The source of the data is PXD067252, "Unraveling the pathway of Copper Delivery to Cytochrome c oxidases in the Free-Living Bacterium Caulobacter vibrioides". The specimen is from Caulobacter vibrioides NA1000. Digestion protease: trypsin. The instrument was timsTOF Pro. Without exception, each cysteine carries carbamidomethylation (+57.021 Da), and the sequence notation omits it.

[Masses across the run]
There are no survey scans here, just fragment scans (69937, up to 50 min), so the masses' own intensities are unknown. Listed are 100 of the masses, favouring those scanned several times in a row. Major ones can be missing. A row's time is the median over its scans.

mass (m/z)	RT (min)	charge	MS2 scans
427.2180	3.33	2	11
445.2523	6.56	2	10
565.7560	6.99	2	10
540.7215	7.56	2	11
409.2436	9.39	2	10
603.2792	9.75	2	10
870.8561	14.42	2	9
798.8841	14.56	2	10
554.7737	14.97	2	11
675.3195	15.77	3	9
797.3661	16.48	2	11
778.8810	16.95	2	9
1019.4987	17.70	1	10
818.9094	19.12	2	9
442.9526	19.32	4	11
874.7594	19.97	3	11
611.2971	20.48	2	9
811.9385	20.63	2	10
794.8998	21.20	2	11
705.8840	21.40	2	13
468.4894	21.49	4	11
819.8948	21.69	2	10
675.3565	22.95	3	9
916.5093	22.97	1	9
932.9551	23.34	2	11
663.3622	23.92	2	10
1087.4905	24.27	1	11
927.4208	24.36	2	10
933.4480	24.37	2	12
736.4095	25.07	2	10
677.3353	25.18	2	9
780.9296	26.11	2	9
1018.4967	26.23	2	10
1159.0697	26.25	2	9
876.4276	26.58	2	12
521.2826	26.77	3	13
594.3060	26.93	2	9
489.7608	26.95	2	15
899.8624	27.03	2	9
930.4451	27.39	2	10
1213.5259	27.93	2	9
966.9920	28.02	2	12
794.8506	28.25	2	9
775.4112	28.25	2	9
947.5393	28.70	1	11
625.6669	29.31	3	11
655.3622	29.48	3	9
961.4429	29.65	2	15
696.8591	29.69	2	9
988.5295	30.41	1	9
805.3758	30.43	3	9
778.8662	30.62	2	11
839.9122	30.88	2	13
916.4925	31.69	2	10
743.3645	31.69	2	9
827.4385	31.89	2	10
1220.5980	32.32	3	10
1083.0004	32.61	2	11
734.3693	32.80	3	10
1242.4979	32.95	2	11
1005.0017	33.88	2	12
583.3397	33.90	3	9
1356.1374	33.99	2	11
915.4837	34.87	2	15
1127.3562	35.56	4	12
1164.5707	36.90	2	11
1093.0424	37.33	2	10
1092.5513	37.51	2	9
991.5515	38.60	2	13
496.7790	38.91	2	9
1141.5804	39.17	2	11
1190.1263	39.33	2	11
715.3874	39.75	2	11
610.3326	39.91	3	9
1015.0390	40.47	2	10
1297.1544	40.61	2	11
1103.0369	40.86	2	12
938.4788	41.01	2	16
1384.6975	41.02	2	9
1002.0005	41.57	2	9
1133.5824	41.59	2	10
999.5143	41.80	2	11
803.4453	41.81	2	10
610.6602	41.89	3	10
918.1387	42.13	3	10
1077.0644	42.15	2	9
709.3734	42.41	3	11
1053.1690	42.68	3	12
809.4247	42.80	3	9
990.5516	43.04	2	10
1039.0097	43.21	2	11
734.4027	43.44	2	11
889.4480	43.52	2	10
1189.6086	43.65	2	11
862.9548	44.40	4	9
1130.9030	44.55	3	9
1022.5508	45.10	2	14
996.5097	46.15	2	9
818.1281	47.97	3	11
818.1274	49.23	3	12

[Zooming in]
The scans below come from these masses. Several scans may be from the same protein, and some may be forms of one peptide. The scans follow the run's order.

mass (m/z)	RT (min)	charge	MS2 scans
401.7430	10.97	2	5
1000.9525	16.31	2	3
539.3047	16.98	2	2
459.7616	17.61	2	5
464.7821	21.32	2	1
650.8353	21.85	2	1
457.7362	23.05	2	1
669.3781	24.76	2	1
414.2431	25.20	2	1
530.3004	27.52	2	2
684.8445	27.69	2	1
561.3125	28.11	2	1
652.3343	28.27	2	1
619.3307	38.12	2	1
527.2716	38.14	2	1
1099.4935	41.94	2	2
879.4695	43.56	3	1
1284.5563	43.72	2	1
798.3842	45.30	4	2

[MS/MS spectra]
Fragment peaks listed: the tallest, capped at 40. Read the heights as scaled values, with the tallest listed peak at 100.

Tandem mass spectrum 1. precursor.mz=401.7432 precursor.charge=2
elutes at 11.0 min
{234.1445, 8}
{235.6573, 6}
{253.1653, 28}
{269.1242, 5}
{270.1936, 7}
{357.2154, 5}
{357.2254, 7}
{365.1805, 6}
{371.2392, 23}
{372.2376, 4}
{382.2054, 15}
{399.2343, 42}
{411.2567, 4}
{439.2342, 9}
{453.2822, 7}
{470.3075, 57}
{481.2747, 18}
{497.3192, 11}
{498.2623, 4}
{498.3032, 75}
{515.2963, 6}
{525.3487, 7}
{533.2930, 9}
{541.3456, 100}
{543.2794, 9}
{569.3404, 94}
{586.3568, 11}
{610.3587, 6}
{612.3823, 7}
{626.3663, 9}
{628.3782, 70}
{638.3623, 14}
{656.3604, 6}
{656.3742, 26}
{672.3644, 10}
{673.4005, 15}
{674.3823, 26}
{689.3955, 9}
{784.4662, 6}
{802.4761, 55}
Ions assigned: no ion series assigned
Putative IDs: no peptide assigned

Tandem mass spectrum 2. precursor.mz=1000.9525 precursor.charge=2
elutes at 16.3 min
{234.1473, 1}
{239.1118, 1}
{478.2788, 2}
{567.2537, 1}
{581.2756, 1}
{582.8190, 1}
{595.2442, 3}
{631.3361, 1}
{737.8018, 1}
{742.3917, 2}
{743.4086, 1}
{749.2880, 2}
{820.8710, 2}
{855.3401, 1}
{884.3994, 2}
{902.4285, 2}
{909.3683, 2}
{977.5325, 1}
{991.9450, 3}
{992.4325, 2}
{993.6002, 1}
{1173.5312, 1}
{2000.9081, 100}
Ions assigned: 234.1473: y2 | 595.2442: b5 | 884.3994: b17^2+ | 909.3683: b9 | 977.5325: y9 | 991.9450: precursor-H2O^2+ | 992.4325: precursor-NH3^2+
Putative IDs:
#1 AEQHEGGEADHVAGHIESK | 60%

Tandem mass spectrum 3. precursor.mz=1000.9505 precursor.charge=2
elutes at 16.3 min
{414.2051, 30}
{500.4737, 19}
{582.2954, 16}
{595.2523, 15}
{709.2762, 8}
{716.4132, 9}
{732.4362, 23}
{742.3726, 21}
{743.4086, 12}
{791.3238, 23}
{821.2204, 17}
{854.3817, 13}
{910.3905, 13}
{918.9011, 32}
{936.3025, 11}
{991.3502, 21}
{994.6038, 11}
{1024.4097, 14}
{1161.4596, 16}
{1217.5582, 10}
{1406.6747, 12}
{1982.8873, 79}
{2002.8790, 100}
Ions assigned: 582.2954: y11^2+ | 595.2523: b5 | 918.9011: b18-H2O^2+ | 1024.4097: b10 | 1161.4596: b11 | 1406.6747: y14
Putative IDs:
#1 AEQHEGGEADHVAGHIESK | 90%

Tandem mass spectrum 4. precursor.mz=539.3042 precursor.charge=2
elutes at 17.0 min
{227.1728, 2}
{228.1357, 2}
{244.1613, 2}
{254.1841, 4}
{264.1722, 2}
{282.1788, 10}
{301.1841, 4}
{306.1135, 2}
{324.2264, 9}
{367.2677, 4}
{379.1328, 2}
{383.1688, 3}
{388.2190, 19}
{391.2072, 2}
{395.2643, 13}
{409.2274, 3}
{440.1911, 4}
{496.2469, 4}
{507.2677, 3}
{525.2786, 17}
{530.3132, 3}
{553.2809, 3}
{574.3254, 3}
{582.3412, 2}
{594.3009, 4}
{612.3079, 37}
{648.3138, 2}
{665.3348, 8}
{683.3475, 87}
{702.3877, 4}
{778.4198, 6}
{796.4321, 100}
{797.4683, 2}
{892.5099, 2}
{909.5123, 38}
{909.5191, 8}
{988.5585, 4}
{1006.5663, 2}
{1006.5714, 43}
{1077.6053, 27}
Ions assigned: 227.1728: II internal | 244.1613: y2 | 254.1841: a3 | 264.1722: b3-H2O | 282.1788: b3 | 301.1841: y3 | 324.2264: PII internal | 367.2677: a4 | 383.1688: ASHS internal | 388.2190: y4 | 395.2643: b4 | 507.2677: y5-H2O | 525.2786: y5 | 594.3009: y6-H2O | 612.3079: y6 | 665.3348: y7-H2O | 683.3475: y7 | 778.4198: y8-H2O | 796.4321: y8 | 909.5123: y9 | 988.5585: y10-H2O | 1006.5663: y10 | 1077.6053: precursor
Putative IDs:
#1 APIIASHSGPK | 99%

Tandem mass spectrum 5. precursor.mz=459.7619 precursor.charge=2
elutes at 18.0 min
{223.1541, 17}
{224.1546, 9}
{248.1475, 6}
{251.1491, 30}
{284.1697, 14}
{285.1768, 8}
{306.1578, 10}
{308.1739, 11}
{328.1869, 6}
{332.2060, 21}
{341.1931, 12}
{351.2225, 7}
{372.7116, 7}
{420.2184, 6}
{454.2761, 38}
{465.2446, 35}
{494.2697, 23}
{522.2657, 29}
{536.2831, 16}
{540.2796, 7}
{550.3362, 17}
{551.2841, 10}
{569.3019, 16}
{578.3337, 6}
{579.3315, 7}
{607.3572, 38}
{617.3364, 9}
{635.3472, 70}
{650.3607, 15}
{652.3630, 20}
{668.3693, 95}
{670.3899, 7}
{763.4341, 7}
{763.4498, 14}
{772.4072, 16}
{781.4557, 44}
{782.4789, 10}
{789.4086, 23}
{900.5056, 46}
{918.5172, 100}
Ions assigned: 223.1541: a2 | 251.1491: b2 | 284.1697: y2 | 328.1869: LVD internal | 332.2060: b3-H2O | 341.1931: y3 | 454.2761: y4 | 465.2446: b4 | 550.3362: a5 | 569.3019: y5 | 578.3337: b5 | 607.3572: a6 | 617.3364: b6-H2O | 635.3472: b6 | 650.3607: y6-H2O | 668.3693: y6 | 763.4498: y7-H2O | 772.4072: b7 | 781.4557: y7 | 918.5172: precursor
Putative IDs:
#1 HLVDLGHK | 65%
#2 HIVDLGHK | 30%

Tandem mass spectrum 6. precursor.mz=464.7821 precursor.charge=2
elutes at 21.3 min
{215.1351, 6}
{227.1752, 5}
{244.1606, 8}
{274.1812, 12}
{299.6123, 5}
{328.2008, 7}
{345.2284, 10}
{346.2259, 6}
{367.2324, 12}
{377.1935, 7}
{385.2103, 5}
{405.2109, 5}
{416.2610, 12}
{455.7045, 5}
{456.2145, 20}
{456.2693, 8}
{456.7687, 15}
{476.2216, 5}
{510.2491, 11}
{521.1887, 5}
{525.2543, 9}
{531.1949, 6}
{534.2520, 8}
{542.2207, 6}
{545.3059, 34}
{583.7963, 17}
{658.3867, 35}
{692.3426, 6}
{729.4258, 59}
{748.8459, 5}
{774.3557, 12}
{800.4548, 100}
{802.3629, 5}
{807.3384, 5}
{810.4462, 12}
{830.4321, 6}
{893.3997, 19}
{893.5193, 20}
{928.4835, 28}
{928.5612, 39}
Ions assigned: 328.2008: y3-NH3 | 345.2284: y3 | 367.2324: b4-NH3 | 385.2103: AALE internal | 416.2610: y4 | 456.2693: precursor-NH3^2+ | 545.3059: y5 | 658.3867: y6 | 729.4258: y7 | 800.4548: y8 | 928.5612: precursor
Putative IDs:
#1 KAALEALGR | 99%

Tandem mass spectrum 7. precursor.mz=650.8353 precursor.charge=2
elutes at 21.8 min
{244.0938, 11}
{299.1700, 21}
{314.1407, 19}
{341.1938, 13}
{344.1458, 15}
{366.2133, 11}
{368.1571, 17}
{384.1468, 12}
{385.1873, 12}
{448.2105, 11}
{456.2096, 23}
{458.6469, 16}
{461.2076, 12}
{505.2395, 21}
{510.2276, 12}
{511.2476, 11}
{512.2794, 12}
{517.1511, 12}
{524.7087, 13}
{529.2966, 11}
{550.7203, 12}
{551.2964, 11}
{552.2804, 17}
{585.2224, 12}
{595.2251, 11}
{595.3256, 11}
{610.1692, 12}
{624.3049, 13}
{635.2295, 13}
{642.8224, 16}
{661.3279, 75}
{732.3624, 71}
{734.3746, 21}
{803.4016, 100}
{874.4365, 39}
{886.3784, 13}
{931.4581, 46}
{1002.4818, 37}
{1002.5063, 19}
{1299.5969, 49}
Ions assigned: 244.0938: ADG internal | 299.1700: b3 | 505.2395: y5 | 551.2964: b7-H2O | 552.2804: b7-NH3 | 661.3279: y7 | 732.3624: y8 | 803.4016: y9 | 874.4365: y10 | 931.4581: y11 | 1002.5063: y12
Putative IDs:
#1 AINAGAAAGVSADGR | 99%

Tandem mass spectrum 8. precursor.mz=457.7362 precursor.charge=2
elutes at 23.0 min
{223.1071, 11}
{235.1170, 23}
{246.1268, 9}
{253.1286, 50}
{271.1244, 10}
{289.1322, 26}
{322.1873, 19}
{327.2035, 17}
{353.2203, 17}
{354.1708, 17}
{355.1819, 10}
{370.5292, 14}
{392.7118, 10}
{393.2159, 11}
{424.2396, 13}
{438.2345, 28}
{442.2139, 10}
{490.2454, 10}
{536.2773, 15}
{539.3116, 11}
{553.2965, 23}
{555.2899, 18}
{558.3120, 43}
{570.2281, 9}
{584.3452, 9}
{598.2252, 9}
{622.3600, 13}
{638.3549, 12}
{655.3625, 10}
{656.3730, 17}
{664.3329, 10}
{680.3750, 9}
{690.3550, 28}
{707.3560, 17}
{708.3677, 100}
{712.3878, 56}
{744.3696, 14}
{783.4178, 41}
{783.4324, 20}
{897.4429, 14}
Ions assigned: 322.1873: y2 | 442.2139: y3-NH3 | 558.3120: y4 | 655.3625: y5 | 712.3878: y6 | 783.4324: y7
Putative IDs:
#1 MAGPVHFR | 99%

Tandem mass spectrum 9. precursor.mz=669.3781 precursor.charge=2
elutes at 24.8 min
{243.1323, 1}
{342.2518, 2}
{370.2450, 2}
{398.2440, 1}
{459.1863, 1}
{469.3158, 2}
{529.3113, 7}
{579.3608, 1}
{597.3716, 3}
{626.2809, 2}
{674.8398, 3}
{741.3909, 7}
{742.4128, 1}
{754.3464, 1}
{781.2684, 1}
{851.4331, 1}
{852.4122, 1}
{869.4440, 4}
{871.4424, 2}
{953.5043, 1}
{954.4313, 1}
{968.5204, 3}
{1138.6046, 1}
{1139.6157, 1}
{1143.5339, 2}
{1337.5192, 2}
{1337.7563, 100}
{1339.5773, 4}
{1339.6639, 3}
Ions assigned: 342.2518: a4 | 370.2450: b4 | 469.3158: b5 | 529.3113: y5 | 579.3608: b6-H2O | 597.3716: b6 | 741.3909: y7 | 851.4331: y8-H2O | 852.4122: y8-NH3 | 869.4440: y8 | 953.5043: b10 | 968.5204: y9 | 1138.6046: y11 | 1139.6157: y11 isotope | 1337.7563: precursor
Putative IDs:
#1 KAGLVQPDGSIPR | 99%

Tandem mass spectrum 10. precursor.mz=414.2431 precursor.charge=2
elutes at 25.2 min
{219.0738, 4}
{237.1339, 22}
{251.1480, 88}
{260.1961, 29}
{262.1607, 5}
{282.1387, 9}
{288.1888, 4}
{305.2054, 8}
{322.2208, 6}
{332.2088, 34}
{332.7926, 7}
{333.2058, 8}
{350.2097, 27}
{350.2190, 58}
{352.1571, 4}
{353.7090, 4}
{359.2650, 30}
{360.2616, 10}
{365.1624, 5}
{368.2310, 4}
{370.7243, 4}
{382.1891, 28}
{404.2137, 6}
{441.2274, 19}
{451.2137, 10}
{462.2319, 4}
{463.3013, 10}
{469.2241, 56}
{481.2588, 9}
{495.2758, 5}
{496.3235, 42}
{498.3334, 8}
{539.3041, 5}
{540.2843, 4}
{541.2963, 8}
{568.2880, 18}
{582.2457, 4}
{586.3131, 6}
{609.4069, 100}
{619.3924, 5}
Ions assigned: 237.1339: HV internal | 251.1480: LH internal | 260.1961: y2 | 305.2054: y5^2+ | 350.2190: LHV internal | 359.2650: y3 | 370.7243: y6^2+ | 382.1891: MLH internal | 441.2274: a4 | 451.2137: b4-H2O | 463.3013: LHVL internal | 469.2241: b4 | 481.2588: MLHV internal | 496.3235: y4 | 568.2880: b5 | 609.4069: y5
Putative IDs:
#1 SMLHVLK | 99%

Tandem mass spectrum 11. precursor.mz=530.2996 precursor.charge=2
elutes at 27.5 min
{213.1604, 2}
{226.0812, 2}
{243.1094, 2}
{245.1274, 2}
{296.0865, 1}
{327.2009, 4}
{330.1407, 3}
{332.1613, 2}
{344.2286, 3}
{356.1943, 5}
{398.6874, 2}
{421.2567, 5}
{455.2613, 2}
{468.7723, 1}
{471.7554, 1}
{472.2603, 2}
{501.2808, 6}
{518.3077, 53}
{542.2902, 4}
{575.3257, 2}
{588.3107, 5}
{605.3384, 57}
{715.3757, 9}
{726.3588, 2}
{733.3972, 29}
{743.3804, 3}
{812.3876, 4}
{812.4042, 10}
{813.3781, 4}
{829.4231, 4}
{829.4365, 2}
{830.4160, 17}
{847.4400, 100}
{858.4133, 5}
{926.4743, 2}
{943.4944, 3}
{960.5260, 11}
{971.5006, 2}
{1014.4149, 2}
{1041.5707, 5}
Ions assigned: 213.1604: b2 | 243.1094: NQ internal | 245.1274: PF internal | 327.2009: b3 | 330.1407: NQS internal | 332.1613: SPF internal | 356.1943: INQ internal | 421.2567: y3 | 455.2613: b4 | 471.7554: y8-H2O^2+ | 501.2808: y4-NH3 | 518.3077: y4 | 542.2902: b5 | 588.3107: y5-NH3 | 605.3384: y5 | 733.3972: y6 | 829.4365: y7-H2O | 830.4160: y7-NH3 | 847.4400: y7 | 943.4944: y8-NH3 | 960.5260: y8
Putative IDs:
#1 VINQSPFVR | 99%

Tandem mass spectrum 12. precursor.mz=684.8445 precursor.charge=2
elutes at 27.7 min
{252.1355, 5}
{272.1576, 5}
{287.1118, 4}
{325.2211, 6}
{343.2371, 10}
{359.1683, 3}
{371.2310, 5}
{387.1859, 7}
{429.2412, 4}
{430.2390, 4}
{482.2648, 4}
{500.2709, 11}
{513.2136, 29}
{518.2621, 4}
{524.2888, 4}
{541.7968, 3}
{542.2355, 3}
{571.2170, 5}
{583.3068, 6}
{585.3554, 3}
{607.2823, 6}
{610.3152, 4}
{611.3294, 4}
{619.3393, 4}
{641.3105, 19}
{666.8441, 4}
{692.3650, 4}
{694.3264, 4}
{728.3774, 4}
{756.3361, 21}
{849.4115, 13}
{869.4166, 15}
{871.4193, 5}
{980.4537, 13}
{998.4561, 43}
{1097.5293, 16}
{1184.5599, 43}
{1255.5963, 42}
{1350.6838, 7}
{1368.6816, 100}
Ions assigned: 272.1576: b3 | 287.1118: y2 | 371.2310: b4 | 387.1859: ASVE internal | 482.2648: b5-H2O | 500.2709: b5 | 513.2136: y4 | 541.7968: b10^2+ | 610.3152: b11^2+ | 641.3105: y5 | 728.3774: b7 | 756.3361: y6 | 869.4166: y7 | 980.4537: y8-H2O | 998.4561: y8 | 1097.5293: y9 | 1184.5599: y10 | 1255.5963: y11 | 1368.6816: precursor
Putative IDs:
#1 IASVELDKPEHM | 99%

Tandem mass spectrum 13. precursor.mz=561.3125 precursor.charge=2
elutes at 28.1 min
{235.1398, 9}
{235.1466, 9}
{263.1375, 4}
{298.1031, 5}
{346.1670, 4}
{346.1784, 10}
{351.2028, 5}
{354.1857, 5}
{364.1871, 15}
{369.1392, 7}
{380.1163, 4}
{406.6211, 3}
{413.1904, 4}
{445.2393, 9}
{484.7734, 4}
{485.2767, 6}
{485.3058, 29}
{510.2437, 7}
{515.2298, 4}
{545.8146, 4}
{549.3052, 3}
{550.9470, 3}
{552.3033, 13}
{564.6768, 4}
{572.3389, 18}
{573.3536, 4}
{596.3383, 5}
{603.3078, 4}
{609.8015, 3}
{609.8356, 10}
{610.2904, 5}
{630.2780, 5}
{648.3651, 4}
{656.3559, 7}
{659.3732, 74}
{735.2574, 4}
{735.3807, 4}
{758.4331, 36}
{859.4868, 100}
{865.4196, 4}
Ions assigned: 235.1466: a2 | 263.1375: b2 | 346.1784: b3-H2O | 364.1871: b3 | 445.2393: b4-H2O | 485.3058: y5 | 552.3033: precursor-H2O^2+ | 572.3389: y6 | 659.3732: y7 | 758.4331: y8 | 859.4868: y9
Putative IDs:
#1 YVTVSSPIAGK | 99%

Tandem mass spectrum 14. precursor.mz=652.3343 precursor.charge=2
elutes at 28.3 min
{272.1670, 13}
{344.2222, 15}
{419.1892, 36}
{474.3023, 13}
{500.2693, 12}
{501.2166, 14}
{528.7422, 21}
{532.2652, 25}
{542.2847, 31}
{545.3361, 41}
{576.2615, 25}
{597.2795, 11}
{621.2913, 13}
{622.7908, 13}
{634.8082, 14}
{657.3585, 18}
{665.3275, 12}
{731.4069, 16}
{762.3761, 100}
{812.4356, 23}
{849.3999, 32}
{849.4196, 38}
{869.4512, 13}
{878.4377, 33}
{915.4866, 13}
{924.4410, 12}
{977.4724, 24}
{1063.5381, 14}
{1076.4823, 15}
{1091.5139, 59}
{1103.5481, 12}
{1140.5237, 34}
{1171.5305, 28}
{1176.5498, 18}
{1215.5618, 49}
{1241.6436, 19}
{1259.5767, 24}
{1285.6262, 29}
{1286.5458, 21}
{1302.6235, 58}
Relative to scan 11, the neutral mass is about 244.07 Da heavier. Moved by the same mass: scan 11's y3 to 665.3275 (y5 here), y4 to 762.3761 (y6 here), y5 to 849.4196 (y7 here), y6 to 977.4724 (y8 here), y7 to 1091.5139 (y9 here).
Ions assigned: 419.1892: y3 | 665.3275: y5 | 762.3761: y6 | 849.4196: y7 | 977.4724: y8 | 1091.5139: y9
Putative IDs:
#1 VINQSPFVRDE | 99%

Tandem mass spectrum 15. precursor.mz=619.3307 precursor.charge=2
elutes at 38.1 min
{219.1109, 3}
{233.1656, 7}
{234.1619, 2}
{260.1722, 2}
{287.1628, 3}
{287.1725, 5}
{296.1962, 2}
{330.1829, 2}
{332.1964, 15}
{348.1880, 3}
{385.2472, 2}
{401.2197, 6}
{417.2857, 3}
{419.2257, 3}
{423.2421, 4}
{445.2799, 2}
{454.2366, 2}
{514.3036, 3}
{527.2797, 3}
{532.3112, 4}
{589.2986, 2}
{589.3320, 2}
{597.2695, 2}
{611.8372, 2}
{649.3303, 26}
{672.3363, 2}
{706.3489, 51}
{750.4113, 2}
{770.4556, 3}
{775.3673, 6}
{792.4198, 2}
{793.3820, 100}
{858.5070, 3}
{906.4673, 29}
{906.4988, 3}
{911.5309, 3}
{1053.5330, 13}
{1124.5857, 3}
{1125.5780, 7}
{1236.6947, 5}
Ions assigned: 219.1109: AF internal | 332.1964: b3 | 417.2857: a4 | 419.2257: AFIS internal | 445.2799: b4 | 514.3036: b5-H2O | 532.3112: b5 | 589.3320: b6 | 649.3303: y5 | 706.3489: y6 | 775.3673: y7-H2O | 793.3820: y7 | 906.4673: y8 | 1053.5330: y9
Putative IDs:
#1 IAFISGPETFR | 99%

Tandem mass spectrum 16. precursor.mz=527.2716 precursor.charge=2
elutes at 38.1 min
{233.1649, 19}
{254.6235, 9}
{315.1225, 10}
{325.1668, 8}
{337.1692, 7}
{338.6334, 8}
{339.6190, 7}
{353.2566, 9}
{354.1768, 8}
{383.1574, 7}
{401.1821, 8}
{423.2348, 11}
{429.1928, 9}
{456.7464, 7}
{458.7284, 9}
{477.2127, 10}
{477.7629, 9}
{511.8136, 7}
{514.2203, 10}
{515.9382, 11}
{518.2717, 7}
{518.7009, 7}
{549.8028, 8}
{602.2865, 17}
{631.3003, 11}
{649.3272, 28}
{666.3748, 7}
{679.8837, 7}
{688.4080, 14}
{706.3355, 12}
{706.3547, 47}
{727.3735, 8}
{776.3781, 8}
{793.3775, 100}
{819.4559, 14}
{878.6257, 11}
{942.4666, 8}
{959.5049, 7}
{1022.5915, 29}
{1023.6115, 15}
Relative to scan 15, the neutral mass is about 184.12 Da lighter. Shared peaks include scan 15's y5, y6 and y7.
Ions assigned: 233.1649: a2 | 325.1668: y5^2+ | 423.2348: y3 | 518.2717: precursor-H2O^2+ | 631.3003: b6 | 649.3272: y5 | 706.3547: y6 | 793.3775: y7
Putative IDs:
#1 FISGPETFR | 98%

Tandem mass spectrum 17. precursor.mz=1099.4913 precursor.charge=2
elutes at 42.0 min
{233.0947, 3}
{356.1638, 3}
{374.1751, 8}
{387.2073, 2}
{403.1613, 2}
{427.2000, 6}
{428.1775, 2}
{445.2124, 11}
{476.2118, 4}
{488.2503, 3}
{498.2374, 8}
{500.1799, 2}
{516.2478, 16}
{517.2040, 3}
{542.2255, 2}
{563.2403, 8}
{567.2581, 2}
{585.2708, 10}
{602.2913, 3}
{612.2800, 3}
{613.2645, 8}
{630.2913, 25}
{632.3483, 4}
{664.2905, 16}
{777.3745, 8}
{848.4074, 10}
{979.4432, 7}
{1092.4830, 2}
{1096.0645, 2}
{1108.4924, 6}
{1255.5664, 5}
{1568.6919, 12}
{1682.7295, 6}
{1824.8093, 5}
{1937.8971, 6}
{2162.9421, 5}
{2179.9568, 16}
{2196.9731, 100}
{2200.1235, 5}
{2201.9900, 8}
Ions assigned: 233.0947: a2 | 356.1638: b3-H2O | 374.1751: b3 | 387.2073: MLAA internal | 427.2000: b4-H2O | 428.1775: NPDT internal | 445.2124: b4 | 476.2118: y4 | 498.2374: b5-H2O | 516.2478: b5 | 563.2403: y5 | 612.2800: b6-H2O | 613.2645: b6-NH3 | 630.2913: b6 | 664.2905: y6 | 777.3745: y7 | 848.4074: y8 | 979.4432: y9 | 1108.4924: y10 | 1255.5664: y11 | 1568.6919: y14 | 1682.7295: y15 | 1824.8093: y17 | 1937.8971: y18
Putative IDs:
#1 EMLAANPDTFEMALTSDDAR | 99%

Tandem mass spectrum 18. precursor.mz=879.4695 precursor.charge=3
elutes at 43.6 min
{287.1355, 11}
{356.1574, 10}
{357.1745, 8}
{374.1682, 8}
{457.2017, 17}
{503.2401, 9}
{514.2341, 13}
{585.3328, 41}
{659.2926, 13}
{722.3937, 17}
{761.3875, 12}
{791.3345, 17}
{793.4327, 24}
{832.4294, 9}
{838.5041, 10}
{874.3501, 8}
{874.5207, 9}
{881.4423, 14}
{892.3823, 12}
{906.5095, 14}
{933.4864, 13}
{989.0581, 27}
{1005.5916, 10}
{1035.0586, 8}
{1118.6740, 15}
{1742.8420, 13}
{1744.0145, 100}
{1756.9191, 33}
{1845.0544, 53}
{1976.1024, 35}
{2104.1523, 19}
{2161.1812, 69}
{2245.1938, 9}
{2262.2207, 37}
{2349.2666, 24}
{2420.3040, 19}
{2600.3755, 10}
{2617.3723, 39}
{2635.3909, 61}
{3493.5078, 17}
Ions assigned: 287.1355: b3 | 356.1574: b4-H2O | 357.1745: PATS internal | 374.1682: b4 | 457.2017: b5-H2O | 585.3328: y5 | 722.3937: y6 | 791.3345: b8 | 793.4327: y7 | 892.3823: b9 | 906.5095: y8 | 1005.5916: y9 | 1118.6740: y10 | 1744.0145: y17 | 1845.0544: y18 | 1976.1024: y19 | 2104.1523: y20 | 2161.1812: y21 | 2245.1938: y22-NH3 | 2262.2207: y22 | 2349.2666: y23 | 2420.3040: y24 | 2635.3909: precursor
Putative IDs:
#1 TNASTGQMTPATSGVLLVLAHPALER with an M+1 precursor | 90%

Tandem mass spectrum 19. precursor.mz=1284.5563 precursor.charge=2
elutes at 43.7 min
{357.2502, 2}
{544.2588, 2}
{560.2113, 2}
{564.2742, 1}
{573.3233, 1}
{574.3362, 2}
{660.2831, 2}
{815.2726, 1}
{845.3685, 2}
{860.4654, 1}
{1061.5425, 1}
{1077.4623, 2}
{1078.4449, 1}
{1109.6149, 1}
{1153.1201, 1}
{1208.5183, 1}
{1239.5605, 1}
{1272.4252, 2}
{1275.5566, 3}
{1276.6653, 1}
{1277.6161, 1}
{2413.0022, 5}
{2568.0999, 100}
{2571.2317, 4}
Ions assigned: 357.2502: y3 | 544.2588: b6 | 573.3233: y5 | 845.3685: b8 | 1275.5566: precursor-H2O^2+ | 2568.0999: precursor
Putative IDs:
#1 GVCVGADWDGGGGMDGFEDITDLPK | 60%

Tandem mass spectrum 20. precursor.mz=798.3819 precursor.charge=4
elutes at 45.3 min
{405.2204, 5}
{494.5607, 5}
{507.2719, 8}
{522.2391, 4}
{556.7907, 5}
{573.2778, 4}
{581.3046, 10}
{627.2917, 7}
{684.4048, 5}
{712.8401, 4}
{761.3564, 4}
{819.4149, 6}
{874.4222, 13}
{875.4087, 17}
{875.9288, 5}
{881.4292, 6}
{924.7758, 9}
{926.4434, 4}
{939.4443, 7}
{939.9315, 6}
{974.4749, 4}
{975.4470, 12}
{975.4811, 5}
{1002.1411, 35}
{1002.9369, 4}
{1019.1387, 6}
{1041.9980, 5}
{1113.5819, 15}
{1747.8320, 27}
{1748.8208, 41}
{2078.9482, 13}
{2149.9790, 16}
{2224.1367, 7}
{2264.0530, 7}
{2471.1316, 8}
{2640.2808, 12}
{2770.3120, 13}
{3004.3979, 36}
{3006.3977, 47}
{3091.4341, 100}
Ions assigned: 556.7907: b11^2+ | 581.3046: y5 | 819.4149: y7 | 874.4222: y15^2+ | 875.9288: b17-H2O^2+ | 1002.1411: y27^3+ | 1747.8320: y15 | 1748.8208: y15 isotope | 2078.9482: y18 | 2149.9790: y19 | 2471.1316: y22 | 2770.3120: y25 | 3004.3979: y27 | 3091.4341: y28
Putative IDs:
#1 VSSFEAVHAIAMAEPDIWCTVGTHPHEAK | 90%

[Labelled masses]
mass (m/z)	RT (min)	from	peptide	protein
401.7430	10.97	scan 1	no label	-
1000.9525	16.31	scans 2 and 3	AEQHEGGEADHVAGHIESK	Nickel-cobalt-cadmium resistance protein NccB (A0A0H3CAR8)
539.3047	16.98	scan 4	APIIASHSGPK	Microsomal dipeptidase (A0A0H3CAT8)
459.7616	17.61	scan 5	HLVDLGHK (I or L uncertain)	a variant or close relative of LacI-family transcriptional regulator (A0A0H3C7Q7)
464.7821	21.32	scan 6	KAALEALGR	Microsomal dipeptidase (A0A0H3CAT8)
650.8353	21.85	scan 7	AINAGAAAGVSADGR	Nickel-cobalt-cadmium resistance protein NccB (A0A0H3CAR8)
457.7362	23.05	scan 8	MAGPVHFR	Microsomal dipeptidase (A0A0H3CAT8)
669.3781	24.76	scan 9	KAGLVQPDGSIPR	Guanine-hypoxanthine permease (A0A0H3C2Z3)
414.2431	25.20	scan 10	SMLHVLK	Microsomal dipeptidase (A0A0H3CAT8)
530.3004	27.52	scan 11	VINQSPFVR	LacI-family transcriptional regulator (A0A0H3C7Q7)
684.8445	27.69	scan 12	IASVELDKPEHM	LacI-family transcriptional regulator (A0A0H3C7Q7)
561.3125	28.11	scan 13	YVTVSSPIAGK	Nickel-cobalt-cadmium resistance protein NccB (A0A0H3CAR8)
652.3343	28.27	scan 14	VINQSPFVRDE	LacI-family transcriptional regulator (A0A0H3C7Q7)
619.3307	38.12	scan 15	IAFISGPETFR	LacI-family transcriptional regulator (A0A0H3C7Q7)
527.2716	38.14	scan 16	FISGPETFR	LacI-family transcriptional regulator (A0A0H3C7Q7)
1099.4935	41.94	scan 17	EMLAANPDTFEMALTSDDAR	Microsomal dipeptidase (A0A0H3CAT8)
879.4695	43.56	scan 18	TNASTGQMTPATSGVLLVLAHPALER with an M+1 precursor	NAD(P)H-quinone reductase (A0A0H3C4P7)
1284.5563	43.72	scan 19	GVCVGADWDGGGGMDGFEDITDLPK (uncertain)	Microsomal dipeptidase (A0A0H3CAT8), if the peptide is right
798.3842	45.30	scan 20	VSSFEAVHAIAMAEPDIWCTVGTHPHEAK	Mg-dependent Dnase TatD (A0A0H3C8G2)

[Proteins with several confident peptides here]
- Scans 3, 7 and 13: 3 peptides of Nickel-cobalt-cadmium resistance protein NccB (CCNA_02807, A0A0H3CAR8). These scans cover residues 46-64 and 206-231 of its 411 residues. Scan 2 may belong here too.
- Scans 4, 6, 8, 10 and 17: 5 peptides of Microsomal dipeptidase (CCNA_02832, A0A0H3CAT8). These scans cover residues 130-149, 186-193, 249-259, 300-308 and 347-353 of its 422 residues. Scan 19 may belong here too.
- Scans 5, 11, 12, 14, 15 and 16: 6 peptides of LacI-family transcriptional regulator (CCNA_01556, A0A0H3C7Q7) or of its close relatives.